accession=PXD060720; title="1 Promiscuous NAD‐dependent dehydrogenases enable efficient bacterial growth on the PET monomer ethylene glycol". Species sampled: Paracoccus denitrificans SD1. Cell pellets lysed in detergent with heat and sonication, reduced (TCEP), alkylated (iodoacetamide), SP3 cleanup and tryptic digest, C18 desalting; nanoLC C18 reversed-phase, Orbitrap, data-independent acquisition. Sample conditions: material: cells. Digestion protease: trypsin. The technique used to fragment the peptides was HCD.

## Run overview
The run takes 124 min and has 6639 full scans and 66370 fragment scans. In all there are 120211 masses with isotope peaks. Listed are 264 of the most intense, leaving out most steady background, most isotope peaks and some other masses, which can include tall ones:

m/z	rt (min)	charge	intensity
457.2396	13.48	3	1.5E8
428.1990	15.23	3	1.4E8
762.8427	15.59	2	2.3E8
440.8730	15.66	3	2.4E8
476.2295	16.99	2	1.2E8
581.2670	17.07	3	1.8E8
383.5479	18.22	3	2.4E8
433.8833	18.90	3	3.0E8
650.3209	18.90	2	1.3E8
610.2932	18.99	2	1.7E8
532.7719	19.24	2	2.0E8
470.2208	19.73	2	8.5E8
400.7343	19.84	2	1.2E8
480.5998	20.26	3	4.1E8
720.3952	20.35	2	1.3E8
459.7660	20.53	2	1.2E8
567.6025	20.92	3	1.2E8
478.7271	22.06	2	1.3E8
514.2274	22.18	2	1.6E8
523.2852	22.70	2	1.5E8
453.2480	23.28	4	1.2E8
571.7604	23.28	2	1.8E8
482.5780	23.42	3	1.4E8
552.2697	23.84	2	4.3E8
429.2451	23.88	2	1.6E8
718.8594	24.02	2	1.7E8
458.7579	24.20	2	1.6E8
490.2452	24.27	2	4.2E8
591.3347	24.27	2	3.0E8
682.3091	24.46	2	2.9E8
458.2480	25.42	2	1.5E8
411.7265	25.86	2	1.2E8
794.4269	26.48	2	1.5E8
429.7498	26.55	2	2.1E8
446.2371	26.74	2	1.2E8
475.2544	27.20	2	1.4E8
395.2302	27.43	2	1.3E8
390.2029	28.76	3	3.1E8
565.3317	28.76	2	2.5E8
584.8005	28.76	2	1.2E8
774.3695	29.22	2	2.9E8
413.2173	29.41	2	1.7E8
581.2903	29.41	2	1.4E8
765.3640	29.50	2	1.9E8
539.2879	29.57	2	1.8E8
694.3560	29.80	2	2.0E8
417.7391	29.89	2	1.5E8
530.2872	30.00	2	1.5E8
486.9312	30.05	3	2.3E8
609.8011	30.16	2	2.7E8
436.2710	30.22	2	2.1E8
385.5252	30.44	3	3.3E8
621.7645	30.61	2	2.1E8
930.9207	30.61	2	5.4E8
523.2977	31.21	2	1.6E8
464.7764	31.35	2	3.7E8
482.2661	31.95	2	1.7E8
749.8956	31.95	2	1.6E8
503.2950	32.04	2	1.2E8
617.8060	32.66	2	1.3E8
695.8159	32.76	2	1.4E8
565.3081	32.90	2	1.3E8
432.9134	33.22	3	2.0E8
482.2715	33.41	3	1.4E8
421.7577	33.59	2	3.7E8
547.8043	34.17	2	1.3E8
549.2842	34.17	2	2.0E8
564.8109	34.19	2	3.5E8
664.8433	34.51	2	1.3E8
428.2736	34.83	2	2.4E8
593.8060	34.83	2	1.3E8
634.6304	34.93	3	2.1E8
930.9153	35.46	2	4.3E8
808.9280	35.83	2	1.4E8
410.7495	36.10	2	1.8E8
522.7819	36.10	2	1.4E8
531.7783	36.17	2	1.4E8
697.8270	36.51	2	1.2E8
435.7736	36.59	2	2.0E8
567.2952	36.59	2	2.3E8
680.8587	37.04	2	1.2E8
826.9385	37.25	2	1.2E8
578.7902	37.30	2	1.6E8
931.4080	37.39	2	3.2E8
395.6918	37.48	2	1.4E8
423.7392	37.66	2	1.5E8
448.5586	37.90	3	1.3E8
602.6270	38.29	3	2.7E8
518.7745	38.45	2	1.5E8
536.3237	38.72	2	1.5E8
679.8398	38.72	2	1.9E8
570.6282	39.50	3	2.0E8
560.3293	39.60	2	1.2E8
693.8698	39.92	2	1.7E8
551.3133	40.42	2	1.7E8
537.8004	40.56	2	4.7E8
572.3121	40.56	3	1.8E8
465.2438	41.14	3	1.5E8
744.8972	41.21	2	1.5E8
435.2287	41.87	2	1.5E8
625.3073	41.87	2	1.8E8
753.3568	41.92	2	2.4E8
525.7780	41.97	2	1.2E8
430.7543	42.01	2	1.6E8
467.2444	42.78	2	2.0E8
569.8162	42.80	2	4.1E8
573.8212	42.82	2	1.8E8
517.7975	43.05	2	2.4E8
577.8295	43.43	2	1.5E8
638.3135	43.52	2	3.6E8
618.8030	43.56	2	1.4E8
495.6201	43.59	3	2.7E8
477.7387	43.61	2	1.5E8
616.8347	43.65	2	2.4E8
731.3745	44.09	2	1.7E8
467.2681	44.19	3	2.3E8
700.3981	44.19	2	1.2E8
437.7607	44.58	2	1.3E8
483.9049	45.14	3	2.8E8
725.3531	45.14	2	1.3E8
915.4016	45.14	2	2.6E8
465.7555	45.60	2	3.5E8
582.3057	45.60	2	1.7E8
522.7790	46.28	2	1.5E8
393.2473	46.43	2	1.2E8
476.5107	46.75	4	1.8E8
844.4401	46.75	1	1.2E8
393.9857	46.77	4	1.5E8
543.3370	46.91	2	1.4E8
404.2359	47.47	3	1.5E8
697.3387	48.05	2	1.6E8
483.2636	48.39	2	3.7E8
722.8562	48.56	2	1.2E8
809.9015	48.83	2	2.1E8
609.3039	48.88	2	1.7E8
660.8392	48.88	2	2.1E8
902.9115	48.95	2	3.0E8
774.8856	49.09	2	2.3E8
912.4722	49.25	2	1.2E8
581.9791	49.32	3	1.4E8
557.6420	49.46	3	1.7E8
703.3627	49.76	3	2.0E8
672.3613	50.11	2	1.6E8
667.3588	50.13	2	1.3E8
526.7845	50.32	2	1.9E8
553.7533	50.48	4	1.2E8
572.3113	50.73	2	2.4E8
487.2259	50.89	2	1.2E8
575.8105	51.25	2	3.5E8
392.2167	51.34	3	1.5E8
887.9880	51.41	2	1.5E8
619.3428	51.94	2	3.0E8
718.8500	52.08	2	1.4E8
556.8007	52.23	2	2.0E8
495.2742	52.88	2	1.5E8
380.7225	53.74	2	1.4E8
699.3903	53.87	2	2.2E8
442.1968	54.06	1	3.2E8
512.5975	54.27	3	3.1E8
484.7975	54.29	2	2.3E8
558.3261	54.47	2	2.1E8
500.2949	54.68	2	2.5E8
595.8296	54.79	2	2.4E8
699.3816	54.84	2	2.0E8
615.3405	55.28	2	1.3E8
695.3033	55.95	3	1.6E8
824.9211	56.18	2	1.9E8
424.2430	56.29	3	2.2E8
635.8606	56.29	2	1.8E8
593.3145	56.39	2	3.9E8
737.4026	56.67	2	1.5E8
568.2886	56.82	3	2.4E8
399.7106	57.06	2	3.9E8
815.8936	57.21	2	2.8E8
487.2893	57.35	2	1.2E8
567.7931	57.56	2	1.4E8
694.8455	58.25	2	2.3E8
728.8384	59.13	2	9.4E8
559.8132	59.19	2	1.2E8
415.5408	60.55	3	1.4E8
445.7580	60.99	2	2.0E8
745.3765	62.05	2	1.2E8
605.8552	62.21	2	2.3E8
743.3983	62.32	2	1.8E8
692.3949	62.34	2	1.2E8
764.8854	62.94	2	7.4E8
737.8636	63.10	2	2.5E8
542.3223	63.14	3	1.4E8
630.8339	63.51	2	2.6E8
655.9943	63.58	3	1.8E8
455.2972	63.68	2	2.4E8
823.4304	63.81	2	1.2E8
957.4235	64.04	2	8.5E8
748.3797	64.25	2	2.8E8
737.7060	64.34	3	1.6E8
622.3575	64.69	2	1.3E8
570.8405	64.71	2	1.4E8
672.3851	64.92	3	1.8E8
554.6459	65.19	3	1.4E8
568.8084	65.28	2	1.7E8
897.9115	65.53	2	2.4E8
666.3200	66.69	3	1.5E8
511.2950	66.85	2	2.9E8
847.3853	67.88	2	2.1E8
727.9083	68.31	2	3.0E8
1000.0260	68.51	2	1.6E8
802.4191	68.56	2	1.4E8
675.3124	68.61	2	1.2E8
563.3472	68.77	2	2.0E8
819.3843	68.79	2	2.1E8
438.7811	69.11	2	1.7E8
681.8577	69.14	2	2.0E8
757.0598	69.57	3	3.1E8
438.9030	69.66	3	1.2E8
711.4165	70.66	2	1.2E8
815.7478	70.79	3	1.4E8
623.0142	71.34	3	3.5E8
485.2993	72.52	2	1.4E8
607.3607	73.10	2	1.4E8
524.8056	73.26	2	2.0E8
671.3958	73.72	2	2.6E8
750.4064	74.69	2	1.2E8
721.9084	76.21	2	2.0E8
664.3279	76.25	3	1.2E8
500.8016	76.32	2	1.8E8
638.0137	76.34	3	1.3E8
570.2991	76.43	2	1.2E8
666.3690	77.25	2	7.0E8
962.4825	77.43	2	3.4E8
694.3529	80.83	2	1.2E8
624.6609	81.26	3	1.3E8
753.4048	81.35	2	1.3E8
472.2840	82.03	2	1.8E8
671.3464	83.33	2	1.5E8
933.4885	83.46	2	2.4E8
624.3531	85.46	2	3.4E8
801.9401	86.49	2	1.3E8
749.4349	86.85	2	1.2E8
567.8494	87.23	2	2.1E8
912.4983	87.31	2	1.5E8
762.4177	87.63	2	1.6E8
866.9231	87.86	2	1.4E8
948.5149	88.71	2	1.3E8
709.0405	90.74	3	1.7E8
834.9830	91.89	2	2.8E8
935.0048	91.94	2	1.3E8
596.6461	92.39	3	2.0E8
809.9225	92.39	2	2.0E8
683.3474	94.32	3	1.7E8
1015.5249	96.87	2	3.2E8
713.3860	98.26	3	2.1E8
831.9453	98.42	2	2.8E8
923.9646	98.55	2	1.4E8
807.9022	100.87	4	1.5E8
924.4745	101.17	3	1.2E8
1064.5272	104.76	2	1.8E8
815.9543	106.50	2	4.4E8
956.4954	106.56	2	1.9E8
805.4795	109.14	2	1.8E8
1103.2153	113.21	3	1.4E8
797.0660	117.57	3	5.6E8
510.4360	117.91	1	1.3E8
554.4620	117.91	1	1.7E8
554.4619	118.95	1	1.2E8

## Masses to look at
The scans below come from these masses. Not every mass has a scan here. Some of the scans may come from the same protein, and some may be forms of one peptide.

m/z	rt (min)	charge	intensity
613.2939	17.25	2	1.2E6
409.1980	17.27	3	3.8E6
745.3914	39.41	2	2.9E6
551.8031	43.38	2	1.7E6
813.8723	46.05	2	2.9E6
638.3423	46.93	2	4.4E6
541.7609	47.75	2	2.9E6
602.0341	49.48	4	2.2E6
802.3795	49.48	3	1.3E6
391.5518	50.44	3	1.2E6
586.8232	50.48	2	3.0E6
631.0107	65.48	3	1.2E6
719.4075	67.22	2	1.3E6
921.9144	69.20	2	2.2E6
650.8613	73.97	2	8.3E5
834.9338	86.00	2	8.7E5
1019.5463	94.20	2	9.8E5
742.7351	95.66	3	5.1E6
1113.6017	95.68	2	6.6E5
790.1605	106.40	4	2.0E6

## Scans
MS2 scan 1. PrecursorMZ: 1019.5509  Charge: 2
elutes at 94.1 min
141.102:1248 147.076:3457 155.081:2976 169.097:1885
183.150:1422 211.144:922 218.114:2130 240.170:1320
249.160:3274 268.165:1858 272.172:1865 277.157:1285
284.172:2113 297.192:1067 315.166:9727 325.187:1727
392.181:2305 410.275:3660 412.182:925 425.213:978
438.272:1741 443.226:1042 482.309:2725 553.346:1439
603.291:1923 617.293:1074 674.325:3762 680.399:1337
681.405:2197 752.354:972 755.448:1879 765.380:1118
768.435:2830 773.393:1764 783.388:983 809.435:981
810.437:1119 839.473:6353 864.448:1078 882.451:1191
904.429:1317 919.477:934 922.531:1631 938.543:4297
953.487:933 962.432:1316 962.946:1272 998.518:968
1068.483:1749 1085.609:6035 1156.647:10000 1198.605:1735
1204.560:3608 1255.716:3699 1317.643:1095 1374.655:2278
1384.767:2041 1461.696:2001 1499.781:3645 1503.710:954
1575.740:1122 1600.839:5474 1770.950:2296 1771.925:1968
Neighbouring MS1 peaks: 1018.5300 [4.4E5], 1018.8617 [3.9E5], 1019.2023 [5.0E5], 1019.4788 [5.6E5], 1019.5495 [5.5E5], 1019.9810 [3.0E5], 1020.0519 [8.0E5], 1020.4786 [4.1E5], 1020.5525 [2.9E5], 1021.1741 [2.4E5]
Proposed sequence: GPIGLTDEVAFVASGAAPIPR
How sure: firm
Alternative assignments: none close
Protein: FAS1-like dehydratase domain-containing protein (Pden_3229, A1B716)
Peak identities: {"1156.647": "y12", "315.166": "internal-VASG", "839.473": "y9", "1085.609": "y11", "1600.839": "y16", "938.543": "y10", "1255.716": "y13", "410.275": "a5", "1499.781": "y15", "155.081": "b2", "768.435": "y8", "482.309": "y4", "1770.950": "y18", "681.405": "y7", "1384.767": "y14", "169.097": "internal-AP", "272.172": "y2", "268.165": "b3", "438.272": "b5", "325.187": "b4", "553.346": "y5", "183.150": "internal-PI-CO", "240.170": "a3", "141.102": "internal-AP-CO", "882.451": "b9", "765.380": "b8-H2O", "864.448": "b9-H2O", "297.192": "a4", "783.388": "b8", "953.487": "b10", "211.144": "internal-PI"}

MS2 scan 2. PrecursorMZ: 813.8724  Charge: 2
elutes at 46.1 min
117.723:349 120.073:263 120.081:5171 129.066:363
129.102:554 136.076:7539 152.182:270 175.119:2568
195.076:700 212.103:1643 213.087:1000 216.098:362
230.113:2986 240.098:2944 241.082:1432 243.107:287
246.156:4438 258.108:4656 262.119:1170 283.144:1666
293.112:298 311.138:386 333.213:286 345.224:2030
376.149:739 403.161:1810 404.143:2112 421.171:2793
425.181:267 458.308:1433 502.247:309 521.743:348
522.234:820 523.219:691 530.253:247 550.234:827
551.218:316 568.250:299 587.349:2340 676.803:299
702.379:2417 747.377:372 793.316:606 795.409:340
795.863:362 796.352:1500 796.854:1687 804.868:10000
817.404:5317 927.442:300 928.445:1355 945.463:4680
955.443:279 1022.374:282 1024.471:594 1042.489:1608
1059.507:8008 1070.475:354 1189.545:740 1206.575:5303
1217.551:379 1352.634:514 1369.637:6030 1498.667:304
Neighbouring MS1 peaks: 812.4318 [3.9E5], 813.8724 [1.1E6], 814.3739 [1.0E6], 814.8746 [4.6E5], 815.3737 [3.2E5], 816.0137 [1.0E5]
Proposed sequence: QEYFNQDDELVAR
How sure: firm
Alternative assignments: none close
Protein: FAS1-like dehydratase domain-containing protein (Pden_3229, A1B716)
Peak identities: {"804.868": "p-H2O++", "1059.507": "y9", "136.076": "imm(Y)", "1369.637": "y11", "817.404": "y7", "1206.575": "y10", "120.081": "imm(F)", "945.463": "y8", "258.108": "b2", "246.156": "y2", "230.113": "a2", "240.098": "b2-H2O", "421.171": "b3", "175.119": "y1", "702.379": "y6", "587.349": "y5", "404.143": "b3-NH3", "345.224": "y3", "403.161": "b3-H2O", "283.144": "internal-YF-CO", "1042.489": "y9-NH3", "458.308": "y4", "241.082": "b2-NH3", "928.445": "y8-NH3", "262.119": "internal-FN", "550.234": "b4-H2O", "1189.545": "y10-NH3", "793.316": "b6-NH3", "311.138": "internal-YF", "521.743": "y9-NH3++", "551.218": "b4-NH3", "1498.667": "y12", "676.803": "y11-NH3++", "293.112": "internal-EY", "243.107": "internal-NQ", "425.181": "internal-YFN", "530.253": "y9++"}

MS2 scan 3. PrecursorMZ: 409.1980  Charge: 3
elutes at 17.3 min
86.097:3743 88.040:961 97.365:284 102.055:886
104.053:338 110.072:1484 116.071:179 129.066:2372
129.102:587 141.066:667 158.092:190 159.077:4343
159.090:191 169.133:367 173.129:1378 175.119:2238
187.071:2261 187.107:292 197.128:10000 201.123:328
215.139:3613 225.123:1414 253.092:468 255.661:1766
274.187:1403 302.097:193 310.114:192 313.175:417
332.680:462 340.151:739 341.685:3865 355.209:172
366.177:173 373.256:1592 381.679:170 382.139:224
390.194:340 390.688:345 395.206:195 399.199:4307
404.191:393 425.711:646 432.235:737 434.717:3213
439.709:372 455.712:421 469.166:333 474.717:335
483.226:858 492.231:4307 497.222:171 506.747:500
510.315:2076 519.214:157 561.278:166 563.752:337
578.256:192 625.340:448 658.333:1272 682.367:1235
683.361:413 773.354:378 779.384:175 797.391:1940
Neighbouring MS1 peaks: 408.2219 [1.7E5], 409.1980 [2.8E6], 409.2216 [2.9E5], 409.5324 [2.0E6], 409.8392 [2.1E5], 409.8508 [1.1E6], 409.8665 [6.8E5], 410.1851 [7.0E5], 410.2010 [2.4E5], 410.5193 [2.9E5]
Proposed sequence: EIDADGDHVVR
How sure: firm
Alternative assignments: none close
Protein: FAS1-like dehydratase domain-containing protein (Pden_3229, A1B716)
Peak identities: {"159.077": "internal-DA-CO", "399.199": "y7++", "492.231": "y9++", "341.685": "y6++", "86.097": "imm(L/I)", "215.139": "a2", "434.717": "y8++", "187.071": "internal-DA", "175.119": "y1", "510.315": "y4", "797.391": "y7", "255.661": "y4++", "373.256": "y3", "110.072": "imm(H)", "225.123": "b2-H2O", "274.187": "y2", "682.367": "y6", "88.040": "imm(D)", "102.055": "a1", "483.226": "y9-H2O++", "340.151": "b3-H2O", "425.711": "y8-H2O++", "253.092": "internal-DH", "332.680": "y6-H2O++", "625.340": "y5", "313.175": "y5++", "390.688": "y7-NH3++", "390.194": "y7-H2O++", "302.097": "internal-DAD", "310.114": "internal-GDH", "158.092": "y1-NH3", "779.384": "y7-H2O"}
Likely co-fragmented peptide: TSEHDPEWAR, 3+, precursor 409.85. Ions: y3 432.235, y4 561.278, y5 658.333, y6 773.354

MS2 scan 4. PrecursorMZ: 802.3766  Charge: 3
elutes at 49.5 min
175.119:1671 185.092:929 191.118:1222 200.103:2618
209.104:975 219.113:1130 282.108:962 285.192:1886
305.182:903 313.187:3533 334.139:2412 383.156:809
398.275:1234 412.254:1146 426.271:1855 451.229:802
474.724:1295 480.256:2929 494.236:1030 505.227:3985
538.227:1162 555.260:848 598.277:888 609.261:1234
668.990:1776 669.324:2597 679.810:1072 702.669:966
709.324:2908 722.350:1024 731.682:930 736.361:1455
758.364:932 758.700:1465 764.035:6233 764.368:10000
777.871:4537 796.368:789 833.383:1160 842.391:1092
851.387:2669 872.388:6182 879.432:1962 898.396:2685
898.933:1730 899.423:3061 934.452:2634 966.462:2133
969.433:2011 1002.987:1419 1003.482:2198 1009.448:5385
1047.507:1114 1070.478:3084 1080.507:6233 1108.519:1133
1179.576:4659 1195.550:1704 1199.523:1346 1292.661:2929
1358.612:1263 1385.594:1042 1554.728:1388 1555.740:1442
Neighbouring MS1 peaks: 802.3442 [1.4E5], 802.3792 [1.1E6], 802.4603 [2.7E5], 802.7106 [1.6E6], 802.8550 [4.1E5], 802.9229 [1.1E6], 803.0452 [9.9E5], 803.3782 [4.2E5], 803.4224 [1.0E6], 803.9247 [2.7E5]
Proposed sequence: DPSTHALEPVYSVHYNDYAAR
How sure: firm
Alternative assignments: none close
Protein: FAS1-like dehydratase domain-containing protein (Pden_3229, A1B716)
Peak identities: {"764.368": "y20+++ 13C", "764.035": "y20+++", "872.388": "y7", "1009.448": "y8", "777.871": "y13++", "505.227": "y8++", "480.256": "y4", "709.324": "y6", "851.387": "b8", "934.452": "y16++", "1003.482": "y17++ 13C", "898.933": "y15++", "1195.550": "y10", "175.119": "y1", "1555.740": "y13 13C", "1002.987": "y17++", "1554.728": "y13", "474.724": "b9++", "1358.612": "y11", "609.261": "b6", "538.227": "b5", "833.383": "b8-H2O", "1108.519": "y9", "1047.507": "b10", "842.391": "y14++", "679.810": "y11++", "494.236": "internal-PSTHA", "722.350": "b7", "209.104": "internal-HA", "702.669": "y18+++", "282.108": "b3-H2O", "758.364": "b14-H2O++", "731.682": "y19+++", "185.092": "a2", "598.277": "y10++", "383.156": "b4-H2O", "451.229": "internal-HALE", "796.368": "p-H2O+++"}
Likely co-fragmented peptide: GAAILVNSGNANAFTGK, 2+, precursor 802.92. Ions: b3 200.103, y3 305.182, b4 313.187, b5 426.271, y9 879.432, y10 966.462, y11 1080.507, y12 1179.576, y13 1292.661

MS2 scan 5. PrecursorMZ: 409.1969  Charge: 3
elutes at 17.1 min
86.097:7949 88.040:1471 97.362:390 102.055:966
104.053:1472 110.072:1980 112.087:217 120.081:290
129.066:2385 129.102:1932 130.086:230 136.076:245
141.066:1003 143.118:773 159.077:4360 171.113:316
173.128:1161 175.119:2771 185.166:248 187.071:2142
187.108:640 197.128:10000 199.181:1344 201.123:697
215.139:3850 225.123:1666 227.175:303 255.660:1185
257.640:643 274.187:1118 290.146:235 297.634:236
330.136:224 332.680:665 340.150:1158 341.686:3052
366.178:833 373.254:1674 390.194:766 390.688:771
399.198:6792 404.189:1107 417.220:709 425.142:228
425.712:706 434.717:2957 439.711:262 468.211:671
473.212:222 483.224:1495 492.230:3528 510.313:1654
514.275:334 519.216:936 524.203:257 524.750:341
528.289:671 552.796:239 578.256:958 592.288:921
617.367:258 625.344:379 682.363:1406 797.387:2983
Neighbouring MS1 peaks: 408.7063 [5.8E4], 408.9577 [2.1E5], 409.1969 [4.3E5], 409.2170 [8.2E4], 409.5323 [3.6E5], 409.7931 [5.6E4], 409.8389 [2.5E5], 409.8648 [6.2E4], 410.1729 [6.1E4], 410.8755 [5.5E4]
The same precursor as scan 3 and at about the same time. Shared peaks include that scan's y4++, y5, y6, y6++, y7, y7++, y8++ and y9++.
Proposed sequence: EIDADGDHVVR
How sure: firm
Alternative assignments: none close
Protein: FAS1-like dehydratase domain-containing protein (Pden_3229, A1B716)
Peak identities: {"86.097": "imm(L/I)", "399.198": "y7++", "159.077": "internal-DA-CO", "215.139": "a2", "492.230": "y9++", "341.686": "y6++", "797.387": "y7", "434.717": "y8++", "175.119": "y1", "187.071": "internal-DA", "110.072": "imm(H)", "373.254": "y3", "225.123": "b2-H2O", "510.313": "y4", "483.224": "y9-H2O++", "88.040": "imm(D)", "682.363": "y6", "255.660": "y4++", "340.150": "b3-H2O", "274.187": "y2", "102.055": "a1", "390.688": "y7-NH3++", "390.194": "y7-H2O++", "425.712": "y8-H2O++", "332.680": "y6-H2O++", "625.344": "y5", "290.146": "y8+++", "425.142": "internal-DGDH", "112.087": "imm(R-NH3)"}

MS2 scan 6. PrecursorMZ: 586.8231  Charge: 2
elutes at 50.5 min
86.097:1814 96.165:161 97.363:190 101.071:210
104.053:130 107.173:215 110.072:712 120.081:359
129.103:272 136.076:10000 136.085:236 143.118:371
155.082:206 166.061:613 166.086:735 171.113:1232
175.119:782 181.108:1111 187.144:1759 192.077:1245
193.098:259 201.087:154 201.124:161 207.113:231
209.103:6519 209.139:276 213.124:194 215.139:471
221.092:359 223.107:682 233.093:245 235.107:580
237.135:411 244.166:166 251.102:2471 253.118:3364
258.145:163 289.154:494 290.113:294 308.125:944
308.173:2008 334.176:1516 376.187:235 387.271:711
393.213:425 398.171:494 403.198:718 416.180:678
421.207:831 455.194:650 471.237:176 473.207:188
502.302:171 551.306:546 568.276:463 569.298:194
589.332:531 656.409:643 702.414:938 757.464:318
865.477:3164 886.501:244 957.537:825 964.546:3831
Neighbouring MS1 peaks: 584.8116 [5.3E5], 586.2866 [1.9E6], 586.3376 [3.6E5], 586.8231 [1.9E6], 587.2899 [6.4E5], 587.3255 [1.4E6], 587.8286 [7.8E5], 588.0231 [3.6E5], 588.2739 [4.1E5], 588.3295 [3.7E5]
Proposed sequence: AHVYLSDVLR
How sure: firm
Alternative assignments: none close
Protein: FAS1-like dehydratase domain-containing protein (Pden_3229, A1B716)
Peak identities: {"136.076": "imm(Y)", "209.103": "b2", "964.546": "y8", "865.477": "y7", "308.173": "b3", "86.097": "imm(L/I)", "181.108": "a2", "702.414": "y6", "175.119": "y1", "110.072": "imm(H)", "387.271": "y3", "551.306": "y9++", "589.332": "y5", "237.135": "internal-HV", "209.139": "internal-HV-CO", "471.237": "b4", "502.302": "y4", "201.124": "internal-LS"}

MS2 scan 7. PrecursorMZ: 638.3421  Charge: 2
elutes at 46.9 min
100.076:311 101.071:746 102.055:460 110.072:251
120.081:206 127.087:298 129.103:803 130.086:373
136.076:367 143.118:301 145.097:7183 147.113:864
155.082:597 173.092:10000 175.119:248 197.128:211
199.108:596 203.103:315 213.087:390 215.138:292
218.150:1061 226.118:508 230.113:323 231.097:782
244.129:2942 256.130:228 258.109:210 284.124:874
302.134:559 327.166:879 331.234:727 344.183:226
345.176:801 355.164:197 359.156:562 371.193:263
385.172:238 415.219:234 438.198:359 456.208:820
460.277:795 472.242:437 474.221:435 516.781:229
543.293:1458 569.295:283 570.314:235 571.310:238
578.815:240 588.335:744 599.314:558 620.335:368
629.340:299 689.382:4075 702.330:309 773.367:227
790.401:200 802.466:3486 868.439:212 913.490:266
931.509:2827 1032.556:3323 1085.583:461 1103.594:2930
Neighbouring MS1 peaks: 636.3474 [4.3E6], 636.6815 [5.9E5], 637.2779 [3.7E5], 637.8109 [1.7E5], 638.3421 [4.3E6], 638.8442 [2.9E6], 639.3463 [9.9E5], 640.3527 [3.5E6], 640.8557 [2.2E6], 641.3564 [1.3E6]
Proposed sequence: TAATEITQELAK
How sure: firm
Alternative assignments: none close
Protein: FAS1-like dehydratase domain-containing protein (Pden_3229, A1B716)
Peak identities: {"173.092": "b2", "145.097": "a2", "689.382": "y6", "802.466": "y7", "1032.556": "y9", "244.129": "b3", "1103.594": "y10", "931.509": "y8", "543.293": "y10-H2O++", "218.150": "y2", "327.166": "b4-H2O", "284.124": "internal-ATE-H2O", "147.113": "y1", "456.208": "b5-H2O", "129.103": "y1-H2O", "345.176": "b4", "460.277": "y4", "231.097": "internal-TE", "101.071": "imm(Q)", "588.335": "y5", "331.234": "y3", "155.082": "b2-H2O", "359.156": "internal-TQE", "302.134": "internal-ATE", "226.118": "b3-H2O", "1085.583": "y10-H2O", "102.055": "imm(E)", "472.242": "internal-EITQ", "474.221": "b5", "213.087": "internal-TE-H2O", "130.086": "y1-NH3", "230.113": "internal-TQ", "203.103": "internal-TE-CO", "629.340": "p-H2O++", "215.138": "internal-IT", "569.295": "b6-H2O", "371.193": "internal-QEL", "578.815": "y11-H2O++", "571.310": "y5-NH3", "415.219": "internal-ATEI", "516.781": "y9++", "344.183": "internal-TEI", "197.128": "internal-IT-H2O", "258.109": "internal-QE"}

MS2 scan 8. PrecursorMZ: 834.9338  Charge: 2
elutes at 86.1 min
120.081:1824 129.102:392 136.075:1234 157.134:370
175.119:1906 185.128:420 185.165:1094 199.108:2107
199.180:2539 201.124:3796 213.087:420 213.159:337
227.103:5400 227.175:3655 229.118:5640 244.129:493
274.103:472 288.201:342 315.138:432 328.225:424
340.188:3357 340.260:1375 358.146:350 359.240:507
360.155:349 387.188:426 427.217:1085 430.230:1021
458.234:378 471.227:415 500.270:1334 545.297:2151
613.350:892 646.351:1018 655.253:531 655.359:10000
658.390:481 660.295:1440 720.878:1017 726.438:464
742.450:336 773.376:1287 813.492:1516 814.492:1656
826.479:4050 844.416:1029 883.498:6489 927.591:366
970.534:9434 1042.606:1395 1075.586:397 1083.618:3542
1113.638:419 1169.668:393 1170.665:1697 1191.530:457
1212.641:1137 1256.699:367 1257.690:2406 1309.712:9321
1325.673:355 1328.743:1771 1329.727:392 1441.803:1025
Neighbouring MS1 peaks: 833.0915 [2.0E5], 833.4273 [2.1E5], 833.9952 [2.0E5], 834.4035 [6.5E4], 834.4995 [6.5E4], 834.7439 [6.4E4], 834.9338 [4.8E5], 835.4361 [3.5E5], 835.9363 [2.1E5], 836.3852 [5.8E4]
Proposed sequence: DLMPELSGPALGEALR
How sure: firm
Alternative assignments: none close
Protein: Polynucleotide adenylyltransferase region (Pden_2575, A1B568)
Peak identities: {"655.359": "y13++", "970.534": "y10", "1309.712": "y13", "883.498": "y9", "229.118": "b2", "227.103": "internal-PE", "826.479": "y8", "201.124": "a2", "1083.618": "y11", "340.188": "internal-PEL", "545.297": "y5", "199.108": "internal-PE-CO", "175.119": "y1", "427.217": "internal-PELS", "646.351": "y13-H2O++", "720.878": "y14++", "359.240": "y3", "658.390": "y6", "387.188": "internal-ELSG", "185.128": "internal-AL", "471.227": "internal-LMPE", "157.134": "internal-AL-CO", "360.155": "b3", "288.201": "y2"}
Likely co-fragmented peptide: LLLASGADIAQVNLIR, 2+, precursor 834.00. Ions: b2 227.175, b3 340.260, y7 813.492, y11 1169.668, y12 1256.699

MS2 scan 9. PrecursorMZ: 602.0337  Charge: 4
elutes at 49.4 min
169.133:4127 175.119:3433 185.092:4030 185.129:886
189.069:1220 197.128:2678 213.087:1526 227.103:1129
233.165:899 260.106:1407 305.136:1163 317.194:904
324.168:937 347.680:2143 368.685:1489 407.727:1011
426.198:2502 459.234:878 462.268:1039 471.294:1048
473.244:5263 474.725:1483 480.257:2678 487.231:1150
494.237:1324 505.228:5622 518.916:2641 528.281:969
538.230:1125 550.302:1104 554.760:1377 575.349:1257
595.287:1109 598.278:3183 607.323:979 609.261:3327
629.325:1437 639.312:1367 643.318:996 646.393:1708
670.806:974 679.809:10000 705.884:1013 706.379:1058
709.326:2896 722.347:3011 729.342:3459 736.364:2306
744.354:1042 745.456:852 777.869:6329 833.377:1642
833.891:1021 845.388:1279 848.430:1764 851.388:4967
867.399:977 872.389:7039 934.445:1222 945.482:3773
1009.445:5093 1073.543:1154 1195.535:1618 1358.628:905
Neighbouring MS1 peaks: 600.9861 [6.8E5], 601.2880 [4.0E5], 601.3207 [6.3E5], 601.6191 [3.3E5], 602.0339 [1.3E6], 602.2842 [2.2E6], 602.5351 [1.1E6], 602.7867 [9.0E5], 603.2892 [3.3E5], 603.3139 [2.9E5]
The same neutral mass as scan 4, in a different charge state and at about the same time. The peaks in common include scan 4's y6, y7, y8, y8++, y10++, y11++, y13++ and y16++.
Proposed sequence: DPSTHALEPVYSVHYNDYAAR
How sure: firm
Alternative assignments: none close
Protein: FAS1-like dehydratase domain-containing protein (Pden_3229, A1B716)
Peak identities: {"679.809": "y11++", "872.389": "y7", "777.869": "y13++", "505.228": "y8++", "1009.445": "y8", "851.388": "b8", "169.133": "internal-PV-CO", "185.092": "a2", "729.342": "y12++", "175.119": "y1", "609.261": "b6", "598.278": "y10++", "722.347": "b7", "709.326": "y6", "197.128": "internal-PV", "480.257": "y4", "518.916": "y13+++", "426.198": "b8++", "833.377": "b8-H2O", "213.087": "b2", "474.725": "b9++", "554.760": "y9++", "494.237": "internal-PSTHA", "934.445": "y16++", "305.136": "b6++", "487.231": "internal-YSVH", "227.103": "internal-EP", "538.230": "b5", "595.287": "y5", "607.323": "internal-PSTHAL", "670.806": "y11-H2O++", "324.168": "internal-SVH", "317.194": "y3", "185.129": "internal-AL"}

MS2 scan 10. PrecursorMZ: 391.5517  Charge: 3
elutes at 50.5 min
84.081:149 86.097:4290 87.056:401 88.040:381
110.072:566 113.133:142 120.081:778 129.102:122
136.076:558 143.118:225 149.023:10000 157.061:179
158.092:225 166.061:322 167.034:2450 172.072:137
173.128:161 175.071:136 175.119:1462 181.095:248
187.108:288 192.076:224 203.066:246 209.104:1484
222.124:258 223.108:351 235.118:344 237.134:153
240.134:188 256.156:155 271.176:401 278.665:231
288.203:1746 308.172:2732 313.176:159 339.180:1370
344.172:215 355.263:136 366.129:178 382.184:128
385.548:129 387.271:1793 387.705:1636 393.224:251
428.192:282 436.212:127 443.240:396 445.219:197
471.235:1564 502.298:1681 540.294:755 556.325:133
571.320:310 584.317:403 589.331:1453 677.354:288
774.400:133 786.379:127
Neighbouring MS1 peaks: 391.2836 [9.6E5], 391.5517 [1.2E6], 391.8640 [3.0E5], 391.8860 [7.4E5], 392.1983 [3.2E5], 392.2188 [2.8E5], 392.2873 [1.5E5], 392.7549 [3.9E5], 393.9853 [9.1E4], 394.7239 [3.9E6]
Same neutral mass as scan 6, at another charge and at about the same time. The peaks in common include that scan's b2, b3, b4, y1, y3, y4 and y5.
Proposed sequence: AHVYLSDVLR
How sure: firm
Alternative assignments: none close
Protein: FAS1-like dehydratase domain-containing protein (Pden_3229, A1B716)
Peak identities: {"86.097": "imm(L/I)", "308.172": "b3", "387.271": "y3", "288.203": "y2", "502.298": "y4", "471.235": "b4", "209.104": "b2", "175.119": "y1", "589.331": "y5", "110.072": "imm(H)", "136.076": "imm(Y)", "584.317": "b5", "271.176": "y2-NH3", "443.240": "a4", "88.040": "imm(D)", "571.320": "y5-H2O", "203.066": "internal-SD", "158.092": "y1-NH3", "237.134": "internal-HV", "175.071": "internal-SD-CO", "556.325": "a5", "385.548": "p-H2O+++", "786.379": "b7"}

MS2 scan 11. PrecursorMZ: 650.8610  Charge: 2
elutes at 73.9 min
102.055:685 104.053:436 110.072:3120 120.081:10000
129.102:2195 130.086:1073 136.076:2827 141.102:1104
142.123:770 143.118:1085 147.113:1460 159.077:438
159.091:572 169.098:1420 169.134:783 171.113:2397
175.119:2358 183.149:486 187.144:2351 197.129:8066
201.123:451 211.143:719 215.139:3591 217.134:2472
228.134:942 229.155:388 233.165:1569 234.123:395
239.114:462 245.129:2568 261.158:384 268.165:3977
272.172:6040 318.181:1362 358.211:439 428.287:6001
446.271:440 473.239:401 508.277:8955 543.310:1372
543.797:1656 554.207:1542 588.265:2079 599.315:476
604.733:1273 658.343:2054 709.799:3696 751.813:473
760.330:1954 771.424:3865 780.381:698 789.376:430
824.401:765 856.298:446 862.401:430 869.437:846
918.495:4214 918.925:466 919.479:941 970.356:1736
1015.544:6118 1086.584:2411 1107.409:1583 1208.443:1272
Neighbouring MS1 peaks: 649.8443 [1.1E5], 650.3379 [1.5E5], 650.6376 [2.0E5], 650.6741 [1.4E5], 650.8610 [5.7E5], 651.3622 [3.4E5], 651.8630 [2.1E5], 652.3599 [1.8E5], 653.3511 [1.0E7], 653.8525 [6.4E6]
Proposed sequence: LTAPFLDDPALK
How sure: firm
Alternative assignments: none close
Protein: Polynucleotide adenylyltransferase region (Pden_2575, A1B568)
Peak identities: {"120.081": "imm(F)", "508.277": "y9++", "197.129": "b2-H2O", "1015.544": "y9", "428.287": "y4", "918.495": "y8", "268.165": "b3-H2O", "771.424": "y7", "215.139": "b2", "245.129": "internal-PF", "217.134": "internal-PF-CO", "1086.584": "y10", "187.144": "a2", "129.102": "y1-H2O", "588.265": "internal-PFLDD", "658.343": "y6", "543.797": "y10++", "233.165": "internal-FL-CO", "147.113": "y1", "169.098": "internal-AP", "543.310": "y5", "141.102": "internal-AP-CO", "130.086": "y1-NH3", "358.211": "internal-PFL", "473.239": "internal-PFLD", "261.158": "internal-FL"}

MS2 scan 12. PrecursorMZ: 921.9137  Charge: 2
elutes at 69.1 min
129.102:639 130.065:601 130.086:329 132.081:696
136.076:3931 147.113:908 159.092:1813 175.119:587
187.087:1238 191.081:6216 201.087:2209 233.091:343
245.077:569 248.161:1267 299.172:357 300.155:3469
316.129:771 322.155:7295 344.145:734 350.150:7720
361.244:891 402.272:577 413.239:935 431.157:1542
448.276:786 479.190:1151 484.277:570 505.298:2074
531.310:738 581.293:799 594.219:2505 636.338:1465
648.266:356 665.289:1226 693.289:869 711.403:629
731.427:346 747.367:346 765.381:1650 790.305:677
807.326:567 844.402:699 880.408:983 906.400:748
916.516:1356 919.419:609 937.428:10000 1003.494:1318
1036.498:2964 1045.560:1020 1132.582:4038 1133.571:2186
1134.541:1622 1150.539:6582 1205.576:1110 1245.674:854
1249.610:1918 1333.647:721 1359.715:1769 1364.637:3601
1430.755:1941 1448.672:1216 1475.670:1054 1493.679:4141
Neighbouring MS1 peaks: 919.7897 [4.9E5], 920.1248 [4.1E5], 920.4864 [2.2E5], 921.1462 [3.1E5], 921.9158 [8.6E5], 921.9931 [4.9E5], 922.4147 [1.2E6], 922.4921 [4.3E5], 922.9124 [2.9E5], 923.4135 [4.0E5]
Proposed sequence: YWEDVNVGDEMGSLTK
How sure: firm
Alternative assignments: none close
Protein: FAS1-like dehydratase domain-containing protein (Pden_3229, A1B716)
Peak identities: {"937.428": "y9", "350.150": "b2", "322.155": "a2", "1150.539": "y11", "1493.679": "y14", "136.076": "imm(Y)", "1364.637": "y13", "1036.498": "y10", "594.219": "b4", "505.298": "y5", "1249.610": "y12", "159.092": "imm(W)", "765.381": "y7", "431.157": "internal-WED", "636.338": "y6", "248.161": "y2", "665.289": "a5", "479.190": "b3", "1475.670": "y14-H2O", "880.408": "y8", "147.113": "y1", "361.244": "y3", "693.289": "b5", "448.276": "y4", "316.129": "internal-WE", "906.400": "b7", "344.145": "internal-EDV", "790.305": "b6-NH3", "129.102": "y1-H2O", "919.419": "y9-H2O", "245.077": "internal-ED", "807.326": "b6", "747.367": "y7-H2O", "130.086": "y1-NH3"}
Likely co-fragmented peptide: VGPAADGAAMGTDLAEELR, 2+, precursor 922.45. Ions: y1 175.119, y10 1134.541, y11 1205.576, y13 1333.647, y14 1448.672

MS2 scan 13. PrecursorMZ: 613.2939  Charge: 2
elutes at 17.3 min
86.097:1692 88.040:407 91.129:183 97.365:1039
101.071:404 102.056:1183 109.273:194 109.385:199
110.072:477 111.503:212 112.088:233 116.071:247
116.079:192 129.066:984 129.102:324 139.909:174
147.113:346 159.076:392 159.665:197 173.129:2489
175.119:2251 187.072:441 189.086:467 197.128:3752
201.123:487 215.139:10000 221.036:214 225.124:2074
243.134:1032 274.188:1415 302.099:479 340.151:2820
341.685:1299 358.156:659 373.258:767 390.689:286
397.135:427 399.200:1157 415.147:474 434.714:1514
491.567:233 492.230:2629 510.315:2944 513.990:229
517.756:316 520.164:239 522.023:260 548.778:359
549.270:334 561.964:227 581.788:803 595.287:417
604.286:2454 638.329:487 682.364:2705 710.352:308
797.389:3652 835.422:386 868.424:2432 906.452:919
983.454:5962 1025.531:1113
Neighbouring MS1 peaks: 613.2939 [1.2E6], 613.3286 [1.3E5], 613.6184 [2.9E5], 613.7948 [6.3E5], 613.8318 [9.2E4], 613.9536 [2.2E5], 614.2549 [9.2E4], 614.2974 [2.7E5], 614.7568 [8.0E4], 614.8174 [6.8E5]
Same neutral mass as scan 3, in a different charge state and at about the same time. Shared peaks include scan 3's y3, y4, y6, y6++, y7, y7++, y8++ and y9++.
Proposed sequence: EIDADGDHVVR
How sure: firm
Alternative assignments: none close
Protein: FAS1-like dehydratase domain-containing protein (Pden_3229, A1B716)
Peak identities: {"215.139": "a2", "983.454": "y9", "797.389": "y7", "510.315": "y4", "340.151": "b3-H2O", "682.364": "y6", "492.230": "y9++", "604.286": "p-H2O++", "868.424": "y8", "175.119": "y1", "225.124": "b2-H2O", "86.097": "imm(L/I)", "434.714": "y8++", "274.188": "y2", "341.685": "y6++", "102.056": "a1", "399.200": "y7++", "243.134": "b2", "373.258": "y3", "302.099": "internal-DAD", "110.072": "imm(H)", "187.072": "internal-DA", "88.040": "imm(D)", "159.076": "internal-DA-CO", "548.778": "y10++", "390.689": "y7-NH3++", "112.088": "imm(R-NH3)"}

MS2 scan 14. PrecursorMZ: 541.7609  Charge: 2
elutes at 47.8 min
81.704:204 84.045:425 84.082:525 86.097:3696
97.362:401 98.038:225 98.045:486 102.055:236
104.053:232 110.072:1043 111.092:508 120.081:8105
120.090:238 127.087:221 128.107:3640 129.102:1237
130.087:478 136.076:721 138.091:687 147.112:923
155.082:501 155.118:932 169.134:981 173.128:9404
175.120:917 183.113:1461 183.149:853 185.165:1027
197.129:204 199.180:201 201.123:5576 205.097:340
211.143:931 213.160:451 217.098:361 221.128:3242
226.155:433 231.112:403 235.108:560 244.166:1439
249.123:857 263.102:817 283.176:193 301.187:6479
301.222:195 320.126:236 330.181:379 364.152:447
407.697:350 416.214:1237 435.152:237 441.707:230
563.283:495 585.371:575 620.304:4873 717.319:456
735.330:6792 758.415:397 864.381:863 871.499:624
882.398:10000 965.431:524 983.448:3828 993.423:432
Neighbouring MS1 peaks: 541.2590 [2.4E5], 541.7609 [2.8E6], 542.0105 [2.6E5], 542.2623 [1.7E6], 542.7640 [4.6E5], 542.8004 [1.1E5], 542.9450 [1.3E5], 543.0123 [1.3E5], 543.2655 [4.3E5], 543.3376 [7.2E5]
Proposed sequence: VTFDGFDGPK
How sure: firm
Alternative assignments: none close
Protein: FAS1-like dehydratase domain-containing protein (Pden_3229, A1B716)
Peak identities: {"882.398": "y8", "173.128": "a2", "120.081": "imm(F)", "735.330": "y7", "301.187": "y3", "201.123": "b2", "620.304": "y6", "983.448": "y9", "221.128": "internal-TF-CO", "183.113": "b2-H2O", "244.166": "y2", "129.102": "y1-H2O", "416.214": "y4", "147.112": "y1", "864.381": "y8-H2O", "249.123": "internal-TF", "263.102": "internal-FD", "235.108": "internal-FD-CO", "84.082": "imm(K-NH3)", "965.431": "y9-H2O", "155.082": "internal-GP", "563.283": "y5", "130.087": "y1-NH3", "717.319": "y7-H2O", "364.152": "internal-TFD", "226.155": "y2-H2O", "231.112": "internal-TF-H2O", "330.181": "b3-H2O", "205.097": "internal-GF", "435.152": "internal-DGFD", "320.126": "internal-FDG", "441.707": "y8++", "127.087": "internal-GP-CO", "283.176": "y3-H2O"}

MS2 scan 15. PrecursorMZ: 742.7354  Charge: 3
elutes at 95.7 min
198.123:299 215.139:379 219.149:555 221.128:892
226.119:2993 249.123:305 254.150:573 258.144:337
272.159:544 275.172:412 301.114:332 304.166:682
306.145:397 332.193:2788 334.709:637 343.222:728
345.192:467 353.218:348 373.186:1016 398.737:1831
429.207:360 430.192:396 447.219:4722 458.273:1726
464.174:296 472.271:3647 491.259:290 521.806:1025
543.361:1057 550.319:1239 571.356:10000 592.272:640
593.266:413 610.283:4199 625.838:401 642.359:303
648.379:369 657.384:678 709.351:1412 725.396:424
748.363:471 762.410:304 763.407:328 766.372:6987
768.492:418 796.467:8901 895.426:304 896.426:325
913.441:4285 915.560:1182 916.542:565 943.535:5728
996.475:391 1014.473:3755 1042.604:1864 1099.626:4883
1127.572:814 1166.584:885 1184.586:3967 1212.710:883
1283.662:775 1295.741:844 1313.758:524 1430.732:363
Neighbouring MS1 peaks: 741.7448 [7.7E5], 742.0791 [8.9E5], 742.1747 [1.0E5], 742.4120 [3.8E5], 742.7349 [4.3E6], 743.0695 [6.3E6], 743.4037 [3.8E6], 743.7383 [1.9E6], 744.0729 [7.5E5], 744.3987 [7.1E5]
Proposed sequence: RSTILPQFVGLTFGVYNGQK selected as M+1
How sure: good
Alternative assignments: none close
Protein: Small ribosomal subunit protein uS19 (rpsS, A1B031)
Peak identities: {"571.356": "b5", "796.467": "b7", "943.535": "b8", "1099.626": "b10", "472.271": "b8++", "226.119": "internal-PQ", "332.193": "y3", "1042.604": "b9", "398.737": "b7++", "458.273": "b4", "550.319": "b10++", "543.361": "a5", "521.806": "b9++", "373.186": "internal-PQF", "221.128": "b4-NH3++", "1166.584": "y11-NH3", "1212.710": "b11", "1295.741": "b12-H2O", "304.166": "internal-FVG", "657.384": "b12++", "592.272": "y5-NH3", "334.709": "b6++", "254.150": "internal-GLT-H2O", "272.159": "internal-GLT", "1313.758": "b12", "748.363": "y7-NH3", "345.192": "b3", "275.172": "y2", "306.145": "internal-TFG", "996.475": "y9-NH3", "215.139": "internal-TI", "648.379": "b12-H2O++", "429.207": "y4-NH3", "258.144": "y2-NH3", "896.426": "y8-NH3 13C", "249.123": "internal-TF", "895.426": "y8-NH3", "642.359": "internal-PQFVGL", "198.123": "internal-PQ-CO"}

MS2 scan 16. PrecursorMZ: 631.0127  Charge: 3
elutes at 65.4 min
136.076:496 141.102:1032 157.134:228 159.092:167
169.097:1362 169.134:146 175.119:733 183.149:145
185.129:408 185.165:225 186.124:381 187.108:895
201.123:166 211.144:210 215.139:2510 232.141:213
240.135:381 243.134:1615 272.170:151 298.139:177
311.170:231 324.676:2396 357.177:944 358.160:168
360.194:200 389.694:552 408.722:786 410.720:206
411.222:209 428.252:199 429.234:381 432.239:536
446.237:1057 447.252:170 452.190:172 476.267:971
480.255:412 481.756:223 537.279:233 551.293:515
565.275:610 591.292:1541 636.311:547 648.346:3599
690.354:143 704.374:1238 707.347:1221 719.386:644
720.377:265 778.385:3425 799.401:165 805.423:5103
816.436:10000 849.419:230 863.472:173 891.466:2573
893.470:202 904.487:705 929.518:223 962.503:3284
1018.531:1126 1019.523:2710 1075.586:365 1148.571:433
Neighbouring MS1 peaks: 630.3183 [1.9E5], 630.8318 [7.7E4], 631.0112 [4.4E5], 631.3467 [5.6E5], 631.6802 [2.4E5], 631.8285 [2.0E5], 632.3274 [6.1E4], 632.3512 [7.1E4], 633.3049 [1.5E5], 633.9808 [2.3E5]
Proposed sequence: AQDHIAAALALPAPAAAYR
How sure: firm
Alternative assignments: none close
Protein: Polynucleotide adenylyltransferase region (Pden_2575, A1B568)
Peak identities: {"816.436": "y8", "648.346": "y6", "778.385": "b8", "962.503": "b10", "891.466": "b9", "324.676": "y6++", "169.097": "internal-PA", "707.347": "b7", "446.237": "b9++", "141.102": "internal-PA-CO", "408.722": "y8++", "175.119": "y1", "719.386": "y7", "565.275": "b5", "389.694": "b8++", "636.311": "b6", "551.293": "y5", "136.076": "imm(Y)", "480.255": "y4", "185.129": "internal-IA", "240.135": "internal-APA", "1075.586": "b11", "537.279": "a5", "311.170": "internal-APAA", "157.134": "internal-IA-CO", "481.756": "b10++", "929.518": "y9", "211.144": "internal-LP", "360.194": "y7++", "863.472": "a9", "452.190": "b4", "799.401": "y8-NH3", "183.149": "internal-LP-CO"}

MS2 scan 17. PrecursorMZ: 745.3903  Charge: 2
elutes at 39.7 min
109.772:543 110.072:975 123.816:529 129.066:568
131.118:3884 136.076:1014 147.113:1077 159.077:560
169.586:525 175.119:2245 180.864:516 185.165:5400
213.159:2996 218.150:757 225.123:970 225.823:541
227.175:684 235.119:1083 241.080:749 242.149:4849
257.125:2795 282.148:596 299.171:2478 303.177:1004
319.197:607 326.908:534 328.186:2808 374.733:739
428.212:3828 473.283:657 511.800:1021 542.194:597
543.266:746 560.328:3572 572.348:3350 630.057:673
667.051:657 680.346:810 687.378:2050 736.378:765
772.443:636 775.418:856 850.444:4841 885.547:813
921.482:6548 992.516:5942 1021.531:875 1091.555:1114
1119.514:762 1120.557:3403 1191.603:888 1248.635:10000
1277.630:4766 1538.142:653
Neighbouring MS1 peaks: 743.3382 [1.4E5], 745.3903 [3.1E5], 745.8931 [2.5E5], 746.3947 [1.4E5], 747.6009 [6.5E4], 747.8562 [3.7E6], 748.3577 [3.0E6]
Proposed sequence: LQGAQAAYDVGIQR
How sure: firm
Alternative assignments: none close
Protein: FAS1-like dehydratase domain-containing protein (Pden_3229, A1B716)
Peak identities: {"1248.635": "y12", "921.482": "y8", "992.516": "y9", "242.149": "b2", "850.444": "y7", "1120.557": "y10", "572.348": "y5", "257.125": "internal-QGA", "299.171": "b3", "175.119": "y1", "687.378": "y6", "136.076": "imm(Y)", "303.177": "y2", "225.123": "b2-NH3", "1191.603": "y11", "680.346": "y13-NH3++", "736.378": "p-H2O++", "473.283": "y4", "282.148": "b3-NH3", "129.066": "internal-GA"}

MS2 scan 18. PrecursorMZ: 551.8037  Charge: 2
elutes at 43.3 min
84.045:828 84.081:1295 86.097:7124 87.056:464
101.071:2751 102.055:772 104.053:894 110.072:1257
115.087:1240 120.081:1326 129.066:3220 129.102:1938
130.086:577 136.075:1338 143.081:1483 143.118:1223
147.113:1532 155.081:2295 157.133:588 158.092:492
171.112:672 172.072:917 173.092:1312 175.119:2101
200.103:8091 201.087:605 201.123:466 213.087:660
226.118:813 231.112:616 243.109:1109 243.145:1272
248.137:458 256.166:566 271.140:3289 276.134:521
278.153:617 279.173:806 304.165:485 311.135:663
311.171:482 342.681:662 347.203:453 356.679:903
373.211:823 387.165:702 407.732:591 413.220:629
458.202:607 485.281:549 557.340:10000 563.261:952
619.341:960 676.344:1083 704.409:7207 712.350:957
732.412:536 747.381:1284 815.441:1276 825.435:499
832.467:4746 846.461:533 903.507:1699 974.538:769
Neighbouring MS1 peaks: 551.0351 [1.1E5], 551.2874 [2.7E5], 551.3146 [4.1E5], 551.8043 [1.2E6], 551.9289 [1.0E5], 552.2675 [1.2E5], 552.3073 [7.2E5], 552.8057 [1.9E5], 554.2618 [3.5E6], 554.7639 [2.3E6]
Proposed sequence: GAAAQFPLTAR
How sure: firm
Alternative assignments: none close
Protein: Polynucleotide adenylyltransferase region (Pden_2575, A1B568)
Peak identities: {"557.340": "y5", "200.103": "b3", "704.409": "y6", "86.097": "imm(L/I)", "832.467": "y7", "271.140": "b4", "129.066": "b2", "101.071": "a2", "155.081": "internal-TA-H2O", "175.119": "y1", "903.507": "y8", "143.081": "internal-AA", "120.081": "imm(F)", "173.092": "internal-TA", "815.441": "y7-NH3", "243.145": "a4", "115.087": "internal-AA-CO", "84.045": "imm(Q-NH3)", "279.173": "y5++", "974.538": "y9", "407.732": "y7-H2O++", "276.134": "internal-QF", "158.092": "y1-NH3", "248.137": "internal-QF-CO", "347.203": "y3"}

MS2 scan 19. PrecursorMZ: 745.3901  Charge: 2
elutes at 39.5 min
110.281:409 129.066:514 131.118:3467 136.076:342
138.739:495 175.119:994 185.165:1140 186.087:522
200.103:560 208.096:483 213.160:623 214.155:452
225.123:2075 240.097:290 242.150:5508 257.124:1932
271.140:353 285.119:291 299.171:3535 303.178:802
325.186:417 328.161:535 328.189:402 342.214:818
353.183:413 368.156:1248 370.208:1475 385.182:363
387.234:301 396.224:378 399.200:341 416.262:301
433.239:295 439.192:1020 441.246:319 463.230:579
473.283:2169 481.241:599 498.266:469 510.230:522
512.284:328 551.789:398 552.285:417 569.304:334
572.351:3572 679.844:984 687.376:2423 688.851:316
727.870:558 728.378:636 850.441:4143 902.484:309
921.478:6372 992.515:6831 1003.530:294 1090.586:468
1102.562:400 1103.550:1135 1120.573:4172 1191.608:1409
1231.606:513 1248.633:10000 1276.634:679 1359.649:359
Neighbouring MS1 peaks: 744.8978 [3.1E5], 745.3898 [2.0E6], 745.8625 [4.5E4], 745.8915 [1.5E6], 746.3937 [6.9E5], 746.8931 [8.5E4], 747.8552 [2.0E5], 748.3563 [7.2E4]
Same precursor as scan 17 and at about the same time. The peaks in common include scan 17's y5, y6, y7, y8, y9, y10, y11 and y12.
Proposed sequence: LQGAQAAYDVGIQR
How sure: firm
Alternative assignments: none close
Protein: FAS1-like dehydratase domain-containing protein (Pden_3229, A1B716)
Peak identities: {"1248.633": "y12", "992.515": "y9", "921.478": "y8", "242.150": "b2", "1120.573": "y10", "850.441": "y7", "572.351": "y5", "299.171": "b3", "687.376": "y6", "473.283": "y4", "225.123": "b2-NH3", "257.124": "internal-QGA", "370.208": "b4", "1191.608": "y11", "1103.550": "y10-NH3", "175.119": "y1", "679.844": "y13-H2O++", "342.214": "a4", "303.178": "y2", "481.241": "b5-NH3", "200.103": "internal-AQ", "328.161": "internal-GAQA", "186.087": "internal-QG", "129.066": "internal-GA", "1231.606": "y12-NH3", "498.266": "b5", "214.155": "a2", "353.183": "b4-NH3", "1102.562": "y10-H2O", "551.789": "y10-H2O++", "385.182": "internal-QGAQ", "271.140": "internal-AQA", "136.076": "imm(Y)", "569.304": "b6", "688.851": "y13++", "416.262": "y3"}

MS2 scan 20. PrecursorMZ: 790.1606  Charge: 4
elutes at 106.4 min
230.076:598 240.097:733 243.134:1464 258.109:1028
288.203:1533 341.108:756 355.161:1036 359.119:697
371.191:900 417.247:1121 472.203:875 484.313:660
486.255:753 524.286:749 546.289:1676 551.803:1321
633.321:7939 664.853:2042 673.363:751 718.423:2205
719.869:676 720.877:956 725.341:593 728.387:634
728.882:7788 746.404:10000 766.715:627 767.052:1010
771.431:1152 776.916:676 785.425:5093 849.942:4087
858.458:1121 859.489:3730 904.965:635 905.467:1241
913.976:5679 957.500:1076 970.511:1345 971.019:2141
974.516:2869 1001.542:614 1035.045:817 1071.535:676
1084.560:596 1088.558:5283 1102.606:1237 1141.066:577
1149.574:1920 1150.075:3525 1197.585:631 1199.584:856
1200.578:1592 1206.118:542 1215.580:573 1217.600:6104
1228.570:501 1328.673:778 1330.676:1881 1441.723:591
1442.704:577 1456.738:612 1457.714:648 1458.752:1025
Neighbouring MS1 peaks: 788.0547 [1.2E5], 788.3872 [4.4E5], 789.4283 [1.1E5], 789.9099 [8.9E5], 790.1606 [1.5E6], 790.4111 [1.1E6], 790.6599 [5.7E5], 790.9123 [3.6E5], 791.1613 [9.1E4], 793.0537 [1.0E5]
Proposed sequence: KIELPHPWTPEQLEQIENDILSEEIR selected as M+1
How sure: firm
Alternative assignments: none close
Protein: FAS1-like dehydratase domain-containing protein (Pden_3229, A1B716)
Peak identities: {"746.404": "y6", "633.321": "y5", "728.882": "b12++", "1217.600": "y10", "913.976": "b15++", "1088.558": "y9", "785.425": "b13++", "849.942": "b14++", "859.489": "y7", "1150.075": "b19++ 13C", "974.516": "y8", "718.423": "b6", "971.019": "b16++ 13C", "664.853": "b11++", "1149.574": "b19++", "1330.676": "y11", "546.289": "y4", "1200.578": "y10-NH3", "288.203": "y2", "243.134": "internal-IE", "970.511": "b16++", "551.803": "b9++", "905.467": "b15-NH3++", "1102.606": "b9", "417.247": "y3", "355.161": "internal-PEQ", "258.109": "internal-EQ", "1458.752": "y12", "767.052": "b19+++ 13C", "720.877": "y12-H2O++", "371.191": "internal-EQL", "472.203": "internal-IEND", "1199.584": "y10-H2O", "1035.045": "b17++", "341.108": "internal-END-H2O", "486.255": "b12+++", "240.097": "internal-EQ-H2O", "359.119": "internal-END", "719.869": "b12-H2O++", "776.916": "b13-NH3++", "1071.535": "y9-NH3", "484.313": "b4", "904.965": "b15-H2O++", "766.715": "b19+++", "230.076": "internal-ND", "725.341": "internal-PEQLEQ", "1441.723": "y12-NH3", "1141.066": "b19-NH3++", "1206.118": "b20++"}

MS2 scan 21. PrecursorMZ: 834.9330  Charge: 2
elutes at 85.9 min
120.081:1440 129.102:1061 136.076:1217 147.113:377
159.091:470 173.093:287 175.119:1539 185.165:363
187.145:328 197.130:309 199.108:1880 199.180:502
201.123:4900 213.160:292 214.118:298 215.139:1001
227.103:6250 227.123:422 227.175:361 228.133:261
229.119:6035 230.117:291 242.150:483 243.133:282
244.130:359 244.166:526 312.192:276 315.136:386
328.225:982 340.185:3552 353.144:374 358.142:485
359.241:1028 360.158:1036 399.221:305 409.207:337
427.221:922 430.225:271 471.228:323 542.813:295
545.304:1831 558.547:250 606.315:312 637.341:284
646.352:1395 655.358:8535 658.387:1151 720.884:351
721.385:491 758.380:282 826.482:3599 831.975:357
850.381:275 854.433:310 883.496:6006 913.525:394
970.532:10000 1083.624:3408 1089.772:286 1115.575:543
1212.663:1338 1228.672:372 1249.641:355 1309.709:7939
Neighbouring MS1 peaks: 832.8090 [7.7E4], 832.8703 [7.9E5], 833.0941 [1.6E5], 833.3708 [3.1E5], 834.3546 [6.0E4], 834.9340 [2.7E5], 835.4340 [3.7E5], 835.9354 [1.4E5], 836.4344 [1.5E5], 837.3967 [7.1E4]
The same precursor as scan 8 and at about the same time. Shared peaks include that scan's y6, y8, y9, y10, y11, y13, y13++ and y14++.
Proposed sequence: DLMPELSGPALGEALR
How sure: firm
Alternative assignments: none close
Protein: Polynucleotide adenylyltransferase region (Pden_2575, A1B568)
Peak identities: {"970.532": "y10", "655.358": "y13++", "1309.709": "y13", "227.103": "internal-PE", "229.119": "b2", "883.496": "y9", "201.123": "a2", "826.482": "y8", "340.185": "internal-PEL", "1083.624": "y11", "199.108": "internal-PE-CO", "545.304": "y5", "175.119": "y1", "646.352": "y13-H2O++", "1212.663": "y12", "658.387": "y6", "360.158": "b3", "359.241": "y3", "215.139": "internal-EL-CO", "427.221": "internal-PELS", "721.385": "y14++ 13C", "358.142": "internal-MPE", "242.150": "internal-ALG", "720.884": "y14++", "471.228": "internal-LMPE", "243.133": "internal-EL"}

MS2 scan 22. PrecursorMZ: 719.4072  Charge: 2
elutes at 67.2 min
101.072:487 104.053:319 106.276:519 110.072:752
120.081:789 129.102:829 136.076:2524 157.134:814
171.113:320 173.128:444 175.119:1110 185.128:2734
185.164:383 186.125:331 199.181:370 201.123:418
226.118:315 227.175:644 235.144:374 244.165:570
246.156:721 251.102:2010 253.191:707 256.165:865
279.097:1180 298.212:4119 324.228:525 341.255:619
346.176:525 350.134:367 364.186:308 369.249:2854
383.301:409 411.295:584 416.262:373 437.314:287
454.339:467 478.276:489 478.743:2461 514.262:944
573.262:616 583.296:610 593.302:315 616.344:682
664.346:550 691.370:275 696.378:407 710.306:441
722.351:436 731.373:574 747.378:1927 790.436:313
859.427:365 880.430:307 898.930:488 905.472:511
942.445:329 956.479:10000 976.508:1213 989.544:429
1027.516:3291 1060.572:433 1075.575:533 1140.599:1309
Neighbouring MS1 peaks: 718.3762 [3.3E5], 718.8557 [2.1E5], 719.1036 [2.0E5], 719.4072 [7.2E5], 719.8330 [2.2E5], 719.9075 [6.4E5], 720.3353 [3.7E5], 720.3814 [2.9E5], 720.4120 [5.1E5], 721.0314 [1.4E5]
Proposed sequence: LALLAPQDAEGALR
How sure: firm
Alternative assignments: none close
Protein: Polynucleotide adenylyltransferase region (Pden_2575, A1B568)
Peak identities: {"956.479": "y9", "298.212": "b3", "1027.516": "y10", "369.249": "internal-ALLA", "185.128": "b2", "478.743": "y9++", "1140.599": "y11", "175.119": "y1", "514.262": "y10++", "157.134": "a2", "616.344": "y6", "227.175": "internal-LL", "411.295": "b4", "731.373": "y7", "101.072": "imm(Q)", "383.301": "a4", "416.262": "y4", "199.181": "internal-LL-CO", "859.427": "y8", "226.118": "internal-PQ"}
Likely co-fragmented peptide: ISYVADVAQFTPK, 2+, precursor 719.88. Ions: b2 201.123, y2 244.165, b3 364.186, y8 905.472, y9 976.508, y10 1075.575

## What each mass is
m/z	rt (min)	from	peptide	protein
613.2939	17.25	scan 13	EIDADGDHVVR	FAS1-like dehydratase domain-containing protein (A1B716)
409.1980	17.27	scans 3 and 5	EIDADGDHVVR	FAS1-like dehydratase domain-containing protein (A1B716)
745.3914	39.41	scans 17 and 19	LQGAQAAYDVGIQR	FAS1-like dehydratase domain-containing protein (A1B716)
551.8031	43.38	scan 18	GAAAQFPLTAR	Polynucleotide adenylyltransferase region (A1B568)
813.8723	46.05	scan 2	QEYFNQDDELVAR	FAS1-like dehydratase domain-containing protein (A1B716)
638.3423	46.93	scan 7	TAATEITQELAK	FAS1-like dehydratase domain-containing protein (A1B716)
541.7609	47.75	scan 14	VTFDGFDGPK	FAS1-like dehydratase domain-containing protein (A1B716)
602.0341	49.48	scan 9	DPSTHALEPVYSVHYNDYAAR	FAS1-like dehydratase domain-containing protein (A1B716)
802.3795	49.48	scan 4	DPSTHALEPVYSVHYNDYAAR	FAS1-like dehydratase domain-containing protein (A1B716)
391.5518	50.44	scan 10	AHVYLSDVLR	FAS1-like dehydratase domain-containing protein (A1B716)
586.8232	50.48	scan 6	AHVYLSDVLR	FAS1-like dehydratase domain-containing protein (A1B716)
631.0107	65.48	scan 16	AQDHIAAALALPAPAAAYR	Polynucleotide adenylyltransferase region (A1B568)
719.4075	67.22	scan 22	LALLAPQDAEGALR	Polynucleotide adenylyltransferase region (A1B568)
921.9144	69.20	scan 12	YWEDVNVGDEMGSLTK	FAS1-like dehydratase domain-containing protein (A1B716)
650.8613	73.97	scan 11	LTAPFLDDPALK	Polynucleotide adenylyltransferase region (A1B568)
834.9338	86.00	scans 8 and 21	DLMPELSGPALGEALR	Polynucleotide adenylyltransferase region (A1B568)
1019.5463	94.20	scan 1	GPIGLTDEVAFVASGAAPIPR	FAS1-like dehydratase domain-containing protein (A1B716)
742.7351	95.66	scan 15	RSTILPQFVGLTFGVYNGQK selected as M+1	rpsS
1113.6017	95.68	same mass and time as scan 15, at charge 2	RSTILPQFVGLTFGVYNGQK selected as M+1	rpsS
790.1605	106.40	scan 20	KIELPHPWTPEQLEQIENDILSEEIR selected as M+1	FAS1-like dehydratase domain-containing protein (A1B716)

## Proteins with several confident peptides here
- Scans 1, 2, 3, 4, 5, 6, 7, 9, 10, 12, 13, 14, 17, 19 and 20: 10 peptides of FAS1-like dehydratase domain-containing protein (Pden_3229, A1B716). These scans cover residues 2-13, 122-131, 146-158, 179-204, 210-246, 267-301, 328-337 and 346-356 of its 382 residues.
- Scans 8, 11, 16, 18, 21 and 22: 5 peptides of Polynucleotide adenylyltransferase region (Pden_2575, A1B568). These scans cover residues 4-15, 263-276, 284-302 and 333-359 of its 388 residues.